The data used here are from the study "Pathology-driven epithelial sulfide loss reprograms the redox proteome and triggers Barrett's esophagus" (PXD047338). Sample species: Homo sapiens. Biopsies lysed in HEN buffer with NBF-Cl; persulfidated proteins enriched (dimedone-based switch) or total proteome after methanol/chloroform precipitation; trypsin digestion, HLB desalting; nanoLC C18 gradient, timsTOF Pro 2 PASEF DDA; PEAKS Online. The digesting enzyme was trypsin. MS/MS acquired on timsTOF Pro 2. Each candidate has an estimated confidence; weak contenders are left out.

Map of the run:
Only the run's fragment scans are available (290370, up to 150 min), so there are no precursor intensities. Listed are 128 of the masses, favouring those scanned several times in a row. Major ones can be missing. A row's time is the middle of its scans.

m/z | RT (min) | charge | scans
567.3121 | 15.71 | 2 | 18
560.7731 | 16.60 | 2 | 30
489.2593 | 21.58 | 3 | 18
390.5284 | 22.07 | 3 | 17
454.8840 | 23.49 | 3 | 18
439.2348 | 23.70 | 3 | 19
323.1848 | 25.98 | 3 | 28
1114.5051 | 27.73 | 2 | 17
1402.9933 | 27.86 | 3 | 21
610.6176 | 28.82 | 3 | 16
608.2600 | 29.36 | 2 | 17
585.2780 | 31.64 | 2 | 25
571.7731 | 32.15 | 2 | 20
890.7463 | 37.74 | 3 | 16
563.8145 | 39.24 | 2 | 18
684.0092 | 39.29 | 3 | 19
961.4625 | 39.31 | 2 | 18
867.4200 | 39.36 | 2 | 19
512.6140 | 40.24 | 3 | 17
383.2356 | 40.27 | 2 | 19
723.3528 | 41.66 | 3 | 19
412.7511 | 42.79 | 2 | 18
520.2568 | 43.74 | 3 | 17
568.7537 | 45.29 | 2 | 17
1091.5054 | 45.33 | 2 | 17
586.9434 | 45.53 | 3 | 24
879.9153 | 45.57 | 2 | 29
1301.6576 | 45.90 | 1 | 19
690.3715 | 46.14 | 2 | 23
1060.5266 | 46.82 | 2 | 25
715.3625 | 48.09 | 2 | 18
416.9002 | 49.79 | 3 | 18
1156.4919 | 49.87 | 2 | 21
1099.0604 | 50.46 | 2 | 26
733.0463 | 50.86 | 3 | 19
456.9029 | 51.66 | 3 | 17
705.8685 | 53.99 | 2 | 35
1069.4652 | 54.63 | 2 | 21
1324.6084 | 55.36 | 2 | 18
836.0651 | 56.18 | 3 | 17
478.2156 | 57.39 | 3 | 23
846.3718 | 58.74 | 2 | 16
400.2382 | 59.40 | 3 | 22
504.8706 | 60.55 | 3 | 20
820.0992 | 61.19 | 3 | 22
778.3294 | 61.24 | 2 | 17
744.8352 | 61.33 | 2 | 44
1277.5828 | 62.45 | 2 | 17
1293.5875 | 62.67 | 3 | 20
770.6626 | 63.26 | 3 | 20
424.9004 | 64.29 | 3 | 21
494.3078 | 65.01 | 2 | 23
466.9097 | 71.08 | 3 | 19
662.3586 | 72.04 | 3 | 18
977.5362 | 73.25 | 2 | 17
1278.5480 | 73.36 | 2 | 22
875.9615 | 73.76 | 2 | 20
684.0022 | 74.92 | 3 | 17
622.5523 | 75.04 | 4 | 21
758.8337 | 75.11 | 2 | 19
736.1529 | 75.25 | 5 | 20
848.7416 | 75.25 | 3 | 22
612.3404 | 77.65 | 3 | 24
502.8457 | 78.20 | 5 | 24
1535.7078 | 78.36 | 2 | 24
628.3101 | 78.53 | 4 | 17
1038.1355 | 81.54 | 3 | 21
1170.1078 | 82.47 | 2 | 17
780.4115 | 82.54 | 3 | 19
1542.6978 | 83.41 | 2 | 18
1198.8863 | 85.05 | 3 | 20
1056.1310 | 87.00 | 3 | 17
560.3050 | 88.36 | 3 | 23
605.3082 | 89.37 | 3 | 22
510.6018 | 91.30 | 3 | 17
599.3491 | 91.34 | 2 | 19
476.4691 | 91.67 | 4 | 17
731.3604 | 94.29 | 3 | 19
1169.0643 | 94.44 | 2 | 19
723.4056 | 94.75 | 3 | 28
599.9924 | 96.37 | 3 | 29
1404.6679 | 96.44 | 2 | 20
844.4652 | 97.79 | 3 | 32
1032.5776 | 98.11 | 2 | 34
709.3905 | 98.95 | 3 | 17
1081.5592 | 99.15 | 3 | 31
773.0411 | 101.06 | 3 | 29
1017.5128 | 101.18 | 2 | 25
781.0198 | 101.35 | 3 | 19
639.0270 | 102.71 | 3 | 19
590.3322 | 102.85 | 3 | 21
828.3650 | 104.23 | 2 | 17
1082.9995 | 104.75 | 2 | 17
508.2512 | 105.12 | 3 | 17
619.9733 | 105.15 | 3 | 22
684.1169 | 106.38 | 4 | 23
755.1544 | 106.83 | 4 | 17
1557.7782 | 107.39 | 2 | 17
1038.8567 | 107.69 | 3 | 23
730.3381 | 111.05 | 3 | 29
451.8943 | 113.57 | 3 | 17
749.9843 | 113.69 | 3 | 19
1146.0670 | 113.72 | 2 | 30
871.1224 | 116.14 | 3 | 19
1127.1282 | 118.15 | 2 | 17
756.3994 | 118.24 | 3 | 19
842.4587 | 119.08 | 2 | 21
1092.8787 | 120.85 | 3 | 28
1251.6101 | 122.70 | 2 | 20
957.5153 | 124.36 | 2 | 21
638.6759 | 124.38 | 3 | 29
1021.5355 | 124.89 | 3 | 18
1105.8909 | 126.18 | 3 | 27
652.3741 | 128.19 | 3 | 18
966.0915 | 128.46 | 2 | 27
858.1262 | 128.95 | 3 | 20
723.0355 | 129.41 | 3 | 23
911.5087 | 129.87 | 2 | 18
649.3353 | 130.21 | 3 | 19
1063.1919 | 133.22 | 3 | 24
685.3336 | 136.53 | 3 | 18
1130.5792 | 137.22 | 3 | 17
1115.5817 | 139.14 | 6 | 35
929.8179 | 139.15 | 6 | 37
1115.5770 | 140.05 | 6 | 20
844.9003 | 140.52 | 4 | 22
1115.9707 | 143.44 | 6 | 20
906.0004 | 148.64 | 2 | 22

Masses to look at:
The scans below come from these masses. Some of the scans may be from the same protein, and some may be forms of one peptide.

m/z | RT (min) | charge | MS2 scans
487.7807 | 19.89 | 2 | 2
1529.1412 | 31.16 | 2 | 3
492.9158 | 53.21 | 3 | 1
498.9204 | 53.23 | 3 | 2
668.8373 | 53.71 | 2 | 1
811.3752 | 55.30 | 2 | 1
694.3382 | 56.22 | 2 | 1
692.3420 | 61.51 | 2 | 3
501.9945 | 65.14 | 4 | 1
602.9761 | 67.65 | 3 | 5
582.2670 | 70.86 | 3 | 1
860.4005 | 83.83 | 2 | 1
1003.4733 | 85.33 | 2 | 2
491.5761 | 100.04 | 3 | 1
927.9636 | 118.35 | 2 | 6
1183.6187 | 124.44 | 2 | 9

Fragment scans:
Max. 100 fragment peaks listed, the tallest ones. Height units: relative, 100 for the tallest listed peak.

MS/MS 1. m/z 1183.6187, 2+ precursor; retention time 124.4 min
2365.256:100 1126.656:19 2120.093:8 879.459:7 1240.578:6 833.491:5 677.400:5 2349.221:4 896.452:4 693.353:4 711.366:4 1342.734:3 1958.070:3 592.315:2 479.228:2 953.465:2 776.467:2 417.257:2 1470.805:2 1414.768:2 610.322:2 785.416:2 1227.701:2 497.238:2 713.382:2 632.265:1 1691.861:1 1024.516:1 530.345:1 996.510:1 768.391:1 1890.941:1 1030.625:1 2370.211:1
Fragment annotation: 677.400 = y5, 776.467 = y6, 833.491 = y7, 1126.656 = y10, 1227.701 = y11, 1342.734 = y12, 1470.805 = y14, 2120.093 = y20, 497.238 = b4, 610.322 = b5, 711.366 = b6, 768.391 = b7, 896.452 = b8, 953.465 = b9, 1024.516 = b10, 1240.578 = b12, 479.228 = b4-H2O, 592.315 = b5-H2O, 693.353 = b6-H2O, 996.510 = a10
Peptide: VFYSITGQGADTPPVGVFIIER
Match confidence: secure
Competing matches: none in contention

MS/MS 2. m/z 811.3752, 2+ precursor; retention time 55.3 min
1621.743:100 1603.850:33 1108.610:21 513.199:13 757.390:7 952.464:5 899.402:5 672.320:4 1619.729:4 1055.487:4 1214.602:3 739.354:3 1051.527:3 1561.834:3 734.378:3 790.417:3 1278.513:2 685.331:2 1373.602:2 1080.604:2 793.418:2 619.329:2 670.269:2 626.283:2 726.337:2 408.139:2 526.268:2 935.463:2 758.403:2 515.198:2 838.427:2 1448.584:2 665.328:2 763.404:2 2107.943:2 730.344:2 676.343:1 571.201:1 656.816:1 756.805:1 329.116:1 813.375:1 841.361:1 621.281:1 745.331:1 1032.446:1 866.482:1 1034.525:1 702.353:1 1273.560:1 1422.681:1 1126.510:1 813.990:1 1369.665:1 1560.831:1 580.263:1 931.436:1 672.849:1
Fragment annotation: 739.354 = y6, 838.427 = y7, 952.464 = y8, 1051.527 = y9, 526.268 = y9^2, 1214.602 = y10, 672.320 = y11^2, 408.139 = b3, 571.201 = b4, 670.269 = b5, 1126.510 = b9, 1273.560 = b10, 935.463 = y8-NH3, 1034.525 = y9-NH3
Peptide: YDEYVNVKDFSDK
Match confidence: probable
Competing matches: none in contention

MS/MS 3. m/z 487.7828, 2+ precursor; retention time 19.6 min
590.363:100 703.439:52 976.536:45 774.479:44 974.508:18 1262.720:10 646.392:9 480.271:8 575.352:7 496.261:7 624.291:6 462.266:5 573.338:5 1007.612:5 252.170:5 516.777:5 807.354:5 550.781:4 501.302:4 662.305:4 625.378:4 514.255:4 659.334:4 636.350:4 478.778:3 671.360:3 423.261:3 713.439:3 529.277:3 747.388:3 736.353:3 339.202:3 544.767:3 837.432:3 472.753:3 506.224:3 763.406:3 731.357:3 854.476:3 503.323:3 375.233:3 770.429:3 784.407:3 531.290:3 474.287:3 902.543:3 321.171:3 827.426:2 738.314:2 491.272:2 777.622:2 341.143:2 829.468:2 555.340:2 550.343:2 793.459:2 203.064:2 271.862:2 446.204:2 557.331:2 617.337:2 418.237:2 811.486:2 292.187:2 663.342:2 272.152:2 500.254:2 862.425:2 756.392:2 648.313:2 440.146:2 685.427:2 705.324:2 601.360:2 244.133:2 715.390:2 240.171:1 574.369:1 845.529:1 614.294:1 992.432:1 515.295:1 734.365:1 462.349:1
Fragment annotation: 503.323 = y4, 252.170 = y4^2, 590.363 = y5, 703.439 = y6, 774.479 = y7, 845.529 = y8, 423.261 = y8^2, 573.338 = y5-NH3, 685.427 = y6-H2O, 244.133 = a3, 478.778 = parent-H2O^2
Peptide: EAAISSLRK
Match confidence: secure
Competing matches: none in contention

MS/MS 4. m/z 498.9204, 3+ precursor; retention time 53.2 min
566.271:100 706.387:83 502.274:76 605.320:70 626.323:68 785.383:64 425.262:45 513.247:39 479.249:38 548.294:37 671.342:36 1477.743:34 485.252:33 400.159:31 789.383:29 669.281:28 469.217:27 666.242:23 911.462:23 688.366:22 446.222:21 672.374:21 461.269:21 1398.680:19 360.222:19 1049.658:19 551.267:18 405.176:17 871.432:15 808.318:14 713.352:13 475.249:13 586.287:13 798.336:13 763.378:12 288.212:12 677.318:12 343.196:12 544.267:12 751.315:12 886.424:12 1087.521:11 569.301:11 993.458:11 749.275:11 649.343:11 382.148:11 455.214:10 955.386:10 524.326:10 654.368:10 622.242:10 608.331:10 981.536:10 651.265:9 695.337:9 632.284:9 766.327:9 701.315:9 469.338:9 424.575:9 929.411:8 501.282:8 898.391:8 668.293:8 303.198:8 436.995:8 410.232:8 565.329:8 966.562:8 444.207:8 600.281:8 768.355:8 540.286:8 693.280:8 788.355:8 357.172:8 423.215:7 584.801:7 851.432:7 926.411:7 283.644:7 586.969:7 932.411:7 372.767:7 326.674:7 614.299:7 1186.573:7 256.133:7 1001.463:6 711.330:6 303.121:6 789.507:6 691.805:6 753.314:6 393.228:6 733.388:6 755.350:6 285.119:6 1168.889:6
Fragment annotation: 303.198 = y3, 360.222 = y4, 461.269 = y5, 548.294 = y6, 605.320 = y7, 400.159 = b3, 513.247 = b4, 626.323 = b5, 789.383 = b6, 343.196 = y4-NH3, 688.366 = y8-H2O, 851.432 = y9-H2O, 382.148 = b3-H2O
Peptide: FDHILYTGSTGVGK
Match confidence: secure
Competing matches: none in contention

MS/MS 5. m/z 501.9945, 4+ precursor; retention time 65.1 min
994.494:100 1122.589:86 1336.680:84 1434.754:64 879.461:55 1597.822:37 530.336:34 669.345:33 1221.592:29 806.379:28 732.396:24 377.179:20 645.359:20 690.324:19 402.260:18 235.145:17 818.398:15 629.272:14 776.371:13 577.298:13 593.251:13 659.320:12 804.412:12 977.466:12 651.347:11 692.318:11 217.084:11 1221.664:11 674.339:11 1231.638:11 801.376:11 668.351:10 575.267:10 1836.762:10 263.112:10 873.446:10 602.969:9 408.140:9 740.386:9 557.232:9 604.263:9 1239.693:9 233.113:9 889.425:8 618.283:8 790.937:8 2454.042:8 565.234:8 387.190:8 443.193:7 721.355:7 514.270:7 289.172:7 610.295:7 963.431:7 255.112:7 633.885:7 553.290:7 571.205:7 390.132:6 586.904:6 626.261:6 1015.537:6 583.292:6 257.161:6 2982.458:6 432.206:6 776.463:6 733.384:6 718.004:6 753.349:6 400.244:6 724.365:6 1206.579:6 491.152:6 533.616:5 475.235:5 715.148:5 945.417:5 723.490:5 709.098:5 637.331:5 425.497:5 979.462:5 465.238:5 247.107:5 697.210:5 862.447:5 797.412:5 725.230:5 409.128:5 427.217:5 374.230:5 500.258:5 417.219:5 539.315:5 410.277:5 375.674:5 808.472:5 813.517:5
Against scan 2, the neutral mass is about 383.21 Da heavier. Recurring here: scan 2's b3 and b4. Moved by the same mass: scan 2's y6 to 1122.589 (y9 here), y7 to 1221.664 (y10 here), y9 to 1434.754 (y12 here), y10 to 1597.822 (y13 here).
Fragment annotation: 530.336 = y4, 645.359 = y5, 732.396 = y6, 879.461 = y7, 994.494 = y8, 1122.589 = y9, 1221.664 = y10, 668.351 = y11^2, 1434.754 = y12, 1597.822 = y13, 408.140 = b3, 571.205 = b4, 257.161 = y4-NH3^2, 862.447 = y7-NH3, 977.466 = y8-NH3, 553.290 = y9-NH3^2, 390.132 = b3-H2O, 377.179 = internal YVN
Peptide: YDEYVNVKDFSDKINR
Match confidence: secure
Competing matches: none in contention

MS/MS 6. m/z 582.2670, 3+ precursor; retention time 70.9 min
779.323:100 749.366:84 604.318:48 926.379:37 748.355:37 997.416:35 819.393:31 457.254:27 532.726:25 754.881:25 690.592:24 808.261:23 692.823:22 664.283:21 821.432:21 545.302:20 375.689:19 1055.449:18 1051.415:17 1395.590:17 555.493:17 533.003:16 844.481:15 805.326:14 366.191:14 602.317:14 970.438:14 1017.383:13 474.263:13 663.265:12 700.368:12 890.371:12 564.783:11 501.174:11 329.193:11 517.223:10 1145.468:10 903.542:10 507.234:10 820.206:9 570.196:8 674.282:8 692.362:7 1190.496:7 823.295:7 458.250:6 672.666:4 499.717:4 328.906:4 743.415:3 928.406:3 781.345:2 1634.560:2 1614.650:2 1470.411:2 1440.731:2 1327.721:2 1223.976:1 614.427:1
Fragment annotation: 329.193 = y3, 457.254 = y4, 604.318 = y5, 517.223 = b5, 664.283 = b6, 779.323 = b7, 926.379 = b8, 997.416 = b9
Peptide: KGTDDFDFAGSFQGPR
Match confidence: secure
Competing matches: none in contention

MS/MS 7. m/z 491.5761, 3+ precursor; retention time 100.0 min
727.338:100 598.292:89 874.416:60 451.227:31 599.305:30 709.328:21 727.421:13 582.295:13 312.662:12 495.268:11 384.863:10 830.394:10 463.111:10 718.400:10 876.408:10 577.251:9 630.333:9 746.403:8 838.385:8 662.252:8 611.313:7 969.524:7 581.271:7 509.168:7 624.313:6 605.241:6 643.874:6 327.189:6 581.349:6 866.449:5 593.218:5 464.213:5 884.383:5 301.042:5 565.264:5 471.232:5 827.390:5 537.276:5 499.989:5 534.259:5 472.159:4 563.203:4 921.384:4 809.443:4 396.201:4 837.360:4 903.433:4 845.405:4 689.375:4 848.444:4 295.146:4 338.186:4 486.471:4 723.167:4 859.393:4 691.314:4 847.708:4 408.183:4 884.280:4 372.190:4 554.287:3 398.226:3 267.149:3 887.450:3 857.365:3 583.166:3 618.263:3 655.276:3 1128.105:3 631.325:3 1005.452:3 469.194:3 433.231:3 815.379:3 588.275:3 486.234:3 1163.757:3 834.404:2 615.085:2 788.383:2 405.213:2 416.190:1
Fragment annotation: 451.227 = y3, 598.292 = y4, 727.338 = y5, 874.416 = y6, 372.190 = b3, 486.234 = b4, 599.305 = b5, 581.271 = y4-NH3, 709.328 = y5-H2O, 582.295 = b5-NH3, 1005.452 = b8-NH3
Peptide: DKQNIFEFFER
Match confidence: secure
Competing matches: none in contention

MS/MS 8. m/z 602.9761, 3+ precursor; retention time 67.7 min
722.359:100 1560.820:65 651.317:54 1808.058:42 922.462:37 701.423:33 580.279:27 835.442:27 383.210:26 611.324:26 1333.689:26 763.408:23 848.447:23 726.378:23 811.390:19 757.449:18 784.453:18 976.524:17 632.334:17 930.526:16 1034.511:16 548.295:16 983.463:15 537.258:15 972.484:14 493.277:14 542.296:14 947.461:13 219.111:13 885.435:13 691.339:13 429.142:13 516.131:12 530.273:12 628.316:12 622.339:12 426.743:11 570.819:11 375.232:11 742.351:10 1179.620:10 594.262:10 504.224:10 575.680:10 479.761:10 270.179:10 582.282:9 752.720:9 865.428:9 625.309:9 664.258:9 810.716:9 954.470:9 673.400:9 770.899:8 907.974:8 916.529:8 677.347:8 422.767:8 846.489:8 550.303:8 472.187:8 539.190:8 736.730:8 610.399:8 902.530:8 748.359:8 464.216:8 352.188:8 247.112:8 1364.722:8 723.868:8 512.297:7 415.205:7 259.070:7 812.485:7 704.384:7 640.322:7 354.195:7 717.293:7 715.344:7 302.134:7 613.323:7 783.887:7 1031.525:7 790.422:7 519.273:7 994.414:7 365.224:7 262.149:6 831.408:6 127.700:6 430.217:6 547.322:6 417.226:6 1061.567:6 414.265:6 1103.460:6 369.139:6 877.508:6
Fragment annotation: 417.226 = y3, 580.279 = y4, 651.317 = y5, 722.359 = y6, 835.442 = y7, 922.462 = y8, 1560.820 = y14, 247.112 = b2, 530.273 = b5, 885.435 = b8, 972.484 = b9, 723.868 = y13-NH3^2, 611.324 = b6-H2O, 954.470 = b9-H2O
Peptide: M(+15.99)VPVSVQQSLAAYNQR
Match confidence: secure
Competing matches: none in contention

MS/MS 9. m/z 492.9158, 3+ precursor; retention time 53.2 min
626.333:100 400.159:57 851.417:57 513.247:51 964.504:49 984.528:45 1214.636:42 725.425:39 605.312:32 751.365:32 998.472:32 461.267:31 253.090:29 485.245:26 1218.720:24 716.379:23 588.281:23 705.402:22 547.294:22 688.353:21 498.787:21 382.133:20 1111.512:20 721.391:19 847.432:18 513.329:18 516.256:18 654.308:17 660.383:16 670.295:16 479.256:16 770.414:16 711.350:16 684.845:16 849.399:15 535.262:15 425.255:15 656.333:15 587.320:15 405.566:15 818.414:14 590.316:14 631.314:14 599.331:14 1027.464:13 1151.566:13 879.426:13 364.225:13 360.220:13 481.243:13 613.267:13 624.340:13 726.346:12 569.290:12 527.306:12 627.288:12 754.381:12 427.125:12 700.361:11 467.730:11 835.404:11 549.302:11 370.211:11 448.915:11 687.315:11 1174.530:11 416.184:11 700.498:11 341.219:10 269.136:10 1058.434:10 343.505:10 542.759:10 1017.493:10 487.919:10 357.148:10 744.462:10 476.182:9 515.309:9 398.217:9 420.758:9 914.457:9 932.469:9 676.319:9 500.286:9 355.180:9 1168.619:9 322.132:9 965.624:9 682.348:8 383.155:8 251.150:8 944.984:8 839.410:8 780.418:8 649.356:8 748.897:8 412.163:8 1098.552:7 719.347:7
Compared with scan 4, this peptide measures about 18.01 Da lighter. The peaks in common include scan 4's b3, b4, b5, y4, y5 and y7.
Fragment annotation: 360.220 = y4, 461.267 = y5, 605.312 = y7, 688.353 = y8, 851.417 = y9, 964.504 = y10, 1214.636 = y12, 400.159 = b3, 513.247 = b4, 626.333 = b5, 1174.530 = b11, 587.320 = y7-H2O, 588.281 = y7-NH3, 656.333 = y13-H2O^2, 998.472 = b9-H2O, 485.245 = a4, 479.256 = internal DHIL
Peptide: FDHILYT(-18.01)GSTGVGK
Match confidence: uncertain
Competing matches: FDHILYTGS(-18.01)TGVGK, outside chance
Too few site-determining ions to place the modification firmly.

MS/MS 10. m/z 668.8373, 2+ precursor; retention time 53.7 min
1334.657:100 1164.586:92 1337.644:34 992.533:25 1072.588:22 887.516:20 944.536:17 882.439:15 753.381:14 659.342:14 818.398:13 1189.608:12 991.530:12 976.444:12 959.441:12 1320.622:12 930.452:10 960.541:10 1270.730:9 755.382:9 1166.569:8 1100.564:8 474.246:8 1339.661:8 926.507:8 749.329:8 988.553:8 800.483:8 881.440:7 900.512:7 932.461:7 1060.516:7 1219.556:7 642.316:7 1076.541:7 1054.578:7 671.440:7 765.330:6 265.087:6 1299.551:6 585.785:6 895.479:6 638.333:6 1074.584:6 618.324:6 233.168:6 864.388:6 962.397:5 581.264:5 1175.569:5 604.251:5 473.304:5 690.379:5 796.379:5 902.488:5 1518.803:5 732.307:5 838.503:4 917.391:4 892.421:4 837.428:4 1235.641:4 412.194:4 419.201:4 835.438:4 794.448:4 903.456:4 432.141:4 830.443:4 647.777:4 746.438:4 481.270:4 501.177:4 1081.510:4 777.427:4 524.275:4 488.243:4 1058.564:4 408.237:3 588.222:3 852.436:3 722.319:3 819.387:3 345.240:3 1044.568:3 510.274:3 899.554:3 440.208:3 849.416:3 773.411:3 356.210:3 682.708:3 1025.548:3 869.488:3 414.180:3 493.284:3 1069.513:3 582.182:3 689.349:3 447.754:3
Fragment annotation: 473.304 = y4, 671.440 = y6, 800.483 = y7, 887.516 = y8, 944.536 = y9, 1072.588 = y10, 1235.641 = y11, 618.324 = y11^2, 265.087 = b2, 864.388 = b8, 1054.578 = y10-H2O
Peptide: TM(+31.99)QGSEVVNVLK
Match confidence: uncertain
Competing matches: none in contention

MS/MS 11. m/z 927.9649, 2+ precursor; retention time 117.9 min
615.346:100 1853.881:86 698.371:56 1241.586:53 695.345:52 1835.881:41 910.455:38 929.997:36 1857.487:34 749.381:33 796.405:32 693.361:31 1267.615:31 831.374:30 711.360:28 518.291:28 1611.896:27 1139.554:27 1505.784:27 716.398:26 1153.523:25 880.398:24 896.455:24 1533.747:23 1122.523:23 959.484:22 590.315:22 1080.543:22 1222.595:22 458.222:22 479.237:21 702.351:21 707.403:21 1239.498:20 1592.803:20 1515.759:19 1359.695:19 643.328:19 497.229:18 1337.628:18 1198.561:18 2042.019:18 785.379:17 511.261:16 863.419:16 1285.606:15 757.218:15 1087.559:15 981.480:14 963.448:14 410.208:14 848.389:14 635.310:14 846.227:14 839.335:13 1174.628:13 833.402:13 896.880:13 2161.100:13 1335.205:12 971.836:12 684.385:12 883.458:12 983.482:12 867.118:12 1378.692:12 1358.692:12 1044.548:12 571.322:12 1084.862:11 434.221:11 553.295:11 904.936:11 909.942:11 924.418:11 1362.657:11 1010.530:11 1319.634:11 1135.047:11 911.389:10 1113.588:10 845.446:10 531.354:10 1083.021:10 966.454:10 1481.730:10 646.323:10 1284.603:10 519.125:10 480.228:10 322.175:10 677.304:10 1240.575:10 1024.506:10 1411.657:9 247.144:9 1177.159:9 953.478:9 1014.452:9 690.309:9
Against scan 1, this peptide measures about 511.31 Da lighter. Shared peaks include scan 1's b6, b8, b9, b10 and b12. Moved by the same mass: scan 1's y7 to 322.175 (y3 here), y10 to 615.346 (y6 here), y11 to 716.398 (y7 here), y14 to 959.484 (y10 here).
Fragment annotation: 322.175 = y3, 518.291 = y5, 615.346 = y6, 716.398 = y7, 959.484 = y10, 1087.559 = y11, 1358.692 = y14, 247.144 = b2, 410.208 = b3, 711.360 = b6, 896.455 = b8, 953.478 = b9, 1024.506 = b10, 1139.554 = b11, 1240.575 = b12, 1337.628 = b13, 1533.747 = b15, 479.237 = b4-H2O, 693.361 = b6-H2O, 1122.523 = b11-NH3, 1222.595 = b12-H2O, 1319.634 = b13-H2O, 1515.759 = b15-H2O, 1359.695 = y14 isotope
Peptide: VFYSITGQGADTPPVGVF
Match confidence: secure
Competing matches: none in contention

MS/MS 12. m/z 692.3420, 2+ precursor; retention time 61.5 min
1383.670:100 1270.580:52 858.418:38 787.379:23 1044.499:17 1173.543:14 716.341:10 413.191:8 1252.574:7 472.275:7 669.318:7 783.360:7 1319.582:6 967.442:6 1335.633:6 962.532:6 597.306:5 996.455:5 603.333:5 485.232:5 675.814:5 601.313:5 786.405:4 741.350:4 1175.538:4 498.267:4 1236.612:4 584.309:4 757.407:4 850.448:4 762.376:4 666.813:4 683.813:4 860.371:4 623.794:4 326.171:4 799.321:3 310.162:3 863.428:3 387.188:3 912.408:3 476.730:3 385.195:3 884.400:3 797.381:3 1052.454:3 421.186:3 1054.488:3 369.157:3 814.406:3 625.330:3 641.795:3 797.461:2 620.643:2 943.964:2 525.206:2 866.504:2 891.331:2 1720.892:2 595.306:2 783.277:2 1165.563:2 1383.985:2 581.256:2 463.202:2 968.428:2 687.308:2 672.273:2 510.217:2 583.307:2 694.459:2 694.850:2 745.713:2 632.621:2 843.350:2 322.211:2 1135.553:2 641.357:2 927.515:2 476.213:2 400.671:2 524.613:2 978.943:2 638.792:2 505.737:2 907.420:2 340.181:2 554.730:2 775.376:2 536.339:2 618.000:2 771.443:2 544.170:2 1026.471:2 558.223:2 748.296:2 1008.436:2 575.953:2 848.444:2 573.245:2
Fragment annotation: 472.275 = y4, 601.313 = y5, 716.341 = y6, 787.379 = y7, 858.418 = y8, 1044.499 = y9, 1173.543 = y10, 1270.580 = y11, 340.181 = b3, 597.306 = b5, 783.360 = b7, 912.408 = b8, 583.307 = y5-H2O, 385.195 = y7-H2O^2, 1026.471 = y9-H2O, 1252.574 = y11-H2O, 1383.670 = parent, 326.171 = internal EPV
Peptide: LPEWAADEPVEK
Match confidence: secure
Competing matches: none in contention

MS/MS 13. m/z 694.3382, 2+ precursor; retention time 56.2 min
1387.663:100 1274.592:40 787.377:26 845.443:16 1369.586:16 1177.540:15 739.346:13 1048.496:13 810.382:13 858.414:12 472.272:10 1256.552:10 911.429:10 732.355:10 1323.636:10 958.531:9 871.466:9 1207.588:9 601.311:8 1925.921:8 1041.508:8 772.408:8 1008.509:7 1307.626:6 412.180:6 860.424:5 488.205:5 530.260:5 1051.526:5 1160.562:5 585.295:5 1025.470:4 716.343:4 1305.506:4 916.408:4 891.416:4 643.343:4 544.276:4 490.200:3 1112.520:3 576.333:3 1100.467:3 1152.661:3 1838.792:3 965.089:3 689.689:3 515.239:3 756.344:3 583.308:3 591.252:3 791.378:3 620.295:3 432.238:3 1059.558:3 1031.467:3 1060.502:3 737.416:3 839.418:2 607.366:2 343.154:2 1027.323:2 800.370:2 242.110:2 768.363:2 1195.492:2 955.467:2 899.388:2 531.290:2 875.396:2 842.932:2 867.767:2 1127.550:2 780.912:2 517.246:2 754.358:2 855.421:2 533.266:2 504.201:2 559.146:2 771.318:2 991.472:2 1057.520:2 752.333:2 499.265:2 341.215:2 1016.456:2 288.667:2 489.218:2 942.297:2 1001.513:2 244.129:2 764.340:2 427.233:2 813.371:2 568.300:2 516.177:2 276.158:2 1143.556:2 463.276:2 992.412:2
Compared with scan 12, this peptide measures about 3.99 Da heavier. The peaks in common include that scan's y4, y5, y6 and y8. Shifted by that mass: scan 12's b8 to 916.408, y9 to 1048.496, y10 to 1177.540, y11 to 1274.592.
Fragment annotation: 276.158 = y2, 472.272 = y4, 601.311 = y5, 716.343 = y6, 858.414 = y8, 1048.496 = y9, 1177.540 = y10, 1274.592 = y11, 530.260 = b4, 787.377 = b7, 916.408 = b8, 1112.520 = b10, 583.308 = y5-H2O, 1031.467 = y9-NH3
Peptide: LPEW(+3.99)AADEPVEK
Match confidence: probable
Competing matches: none in contention

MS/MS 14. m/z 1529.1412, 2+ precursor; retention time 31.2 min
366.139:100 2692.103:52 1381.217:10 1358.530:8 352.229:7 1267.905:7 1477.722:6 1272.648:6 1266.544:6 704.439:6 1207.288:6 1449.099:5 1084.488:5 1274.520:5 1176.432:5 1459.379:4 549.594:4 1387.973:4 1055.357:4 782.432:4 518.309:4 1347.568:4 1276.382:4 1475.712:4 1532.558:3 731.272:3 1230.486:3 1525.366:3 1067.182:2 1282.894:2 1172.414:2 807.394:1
Fragment annotation: none
Peptide: unassigned

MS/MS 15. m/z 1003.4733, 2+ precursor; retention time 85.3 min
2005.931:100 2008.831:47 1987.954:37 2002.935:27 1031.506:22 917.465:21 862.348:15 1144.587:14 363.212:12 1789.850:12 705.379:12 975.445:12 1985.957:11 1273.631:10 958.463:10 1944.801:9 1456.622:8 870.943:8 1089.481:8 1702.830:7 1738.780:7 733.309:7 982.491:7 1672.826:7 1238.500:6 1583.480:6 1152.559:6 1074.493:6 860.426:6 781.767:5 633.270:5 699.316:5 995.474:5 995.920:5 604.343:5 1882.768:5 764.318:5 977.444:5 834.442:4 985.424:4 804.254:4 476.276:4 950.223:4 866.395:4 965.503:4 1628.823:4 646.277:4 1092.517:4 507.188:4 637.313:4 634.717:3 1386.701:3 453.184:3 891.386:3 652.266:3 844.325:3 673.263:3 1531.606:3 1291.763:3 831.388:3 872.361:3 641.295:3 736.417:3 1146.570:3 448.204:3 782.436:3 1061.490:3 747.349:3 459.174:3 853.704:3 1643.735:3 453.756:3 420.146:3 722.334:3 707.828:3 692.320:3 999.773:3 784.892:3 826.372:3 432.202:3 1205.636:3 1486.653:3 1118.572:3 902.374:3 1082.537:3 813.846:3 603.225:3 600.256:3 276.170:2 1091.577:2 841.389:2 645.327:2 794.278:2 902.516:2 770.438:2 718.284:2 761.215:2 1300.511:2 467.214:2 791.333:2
Fragment annotation: 276.170 = y2, 476.276 = y4, 604.343 = y6, 705.379 = y7, 917.465 = y9, 1031.506 = y10, 1144.587 = y11, 1273.631 = y12, 637.313 = y12^2, 1386.701 = y13, 1789.850 = y16, 733.309 = b6, 862.348 = b7, 975.445 = b8, 1089.481 = b9, 1643.735 = b15, 844.325 = b7-H2O, 2005.931 = parent
Peptide: DTANW(+31.99)LEINPDTGAISTR
Match confidence: probable
Competing matches: none in contention

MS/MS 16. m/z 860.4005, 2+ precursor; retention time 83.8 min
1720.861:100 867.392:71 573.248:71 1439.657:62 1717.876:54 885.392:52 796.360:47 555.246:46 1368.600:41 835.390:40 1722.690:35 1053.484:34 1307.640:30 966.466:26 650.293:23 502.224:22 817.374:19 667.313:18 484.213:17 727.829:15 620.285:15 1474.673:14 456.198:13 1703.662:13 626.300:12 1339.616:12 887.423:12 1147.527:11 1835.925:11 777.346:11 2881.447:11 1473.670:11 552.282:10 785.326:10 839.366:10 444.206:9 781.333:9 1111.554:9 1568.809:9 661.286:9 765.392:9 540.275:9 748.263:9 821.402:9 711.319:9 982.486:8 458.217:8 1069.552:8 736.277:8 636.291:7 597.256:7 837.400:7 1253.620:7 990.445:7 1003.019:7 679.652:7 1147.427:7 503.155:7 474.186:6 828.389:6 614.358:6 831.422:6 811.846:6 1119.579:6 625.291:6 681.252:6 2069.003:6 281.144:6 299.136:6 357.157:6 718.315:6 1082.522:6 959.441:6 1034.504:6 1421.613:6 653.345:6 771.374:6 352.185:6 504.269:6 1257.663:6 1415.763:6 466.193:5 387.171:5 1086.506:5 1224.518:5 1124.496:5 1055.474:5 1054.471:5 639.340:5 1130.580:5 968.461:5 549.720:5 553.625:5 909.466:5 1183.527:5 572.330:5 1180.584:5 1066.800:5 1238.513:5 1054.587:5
Fragment annotation: 281.144 = y2, 352.185 = y3, 667.313 = y5, 835.390 = y7, 1147.527 = y10, 502.224 = b5, 573.248 = b6, 885.392 = b9, 1053.484 = b11, 1368.600 = b13, 1439.657 = b14, 817.374 = y7-H2O, 484.213 = b5-H2O, 555.246 = b6-H2O, 867.392 = b9-H2O, 1421.613 = b14-H2O
Peptide: VTDADAPNTPAWEAVY
Match confidence: favoured
Competing matches: none in contention

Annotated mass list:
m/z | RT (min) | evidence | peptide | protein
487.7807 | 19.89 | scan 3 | EAAISSLRK | GOLGA4
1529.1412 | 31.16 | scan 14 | unlabelled | -
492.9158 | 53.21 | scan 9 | FDHILYT(-18.01)GSTGVGK (site uncertain) | ALDH3A1
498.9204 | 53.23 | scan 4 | FDHILYTGSTGVGK | ALDH3A1
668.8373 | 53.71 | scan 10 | TM(+31.99)QGSEVVNVLK (only a guess) | PDCD6IP, if the peptide is right
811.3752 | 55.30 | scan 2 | YDEYVNVKDFSDK | PDCD6IP
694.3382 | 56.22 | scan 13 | LPEW(+3.99)AADEPVEK | ALDH3A1
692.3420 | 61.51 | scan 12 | LPEWAADEPVEK | ALDH3A1
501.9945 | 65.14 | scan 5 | YDEYVNVKDFSDKINR | PDCD6IP
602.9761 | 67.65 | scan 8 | M(+15.99)VPVSVQQSLAAYNQR | PDCD6IP
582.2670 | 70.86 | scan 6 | KGTDDFDFAGSFQGPR | CEBPZ
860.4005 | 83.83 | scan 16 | VTDADAPNTPAWEAVY (uncertain) | CDH1, if the peptide is right
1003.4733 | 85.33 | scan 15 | DTANW(+31.99)LEINPDTGAISTR | CDH1
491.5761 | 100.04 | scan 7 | DKQNIFEFFER | CEBPZ
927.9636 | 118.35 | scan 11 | VFYSITGQGADTPPVGVF | CDH1
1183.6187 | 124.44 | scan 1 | VFYSITGQGADTPPVGVFIIER | CDH1

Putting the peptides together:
- Scans 1, 11 and 15: 3 peptides of Cadherin-1 (CDH1, P12830). These scans cover residues 188-209 and 528-545 of its 882 residues. Scan 16 may belong here too.
- Scans 2, 5 and 8: 3 peptides of Programmed cell death 6-interacting protein (PDCD6IP, Q8WUM4). These scans cover residues 291-306 and 358-373 of its 868 residues. Scan 10 may belong here too.
- Scans 4, 9, 12 and 13: 2 peptides of Aldehyde dehydrogenase, dimeric NADP-preferring (ALDH3A1, P30838). These scans cover residues 78-89 and 181-194 of its 453 residues.
- Scans 6 and 7: 2 peptides of CCAAT/enhancer-binding protein zeta (CEBPZ, Q03701). These scans cover residues 162-172 and 949-964 of its 1054 residues.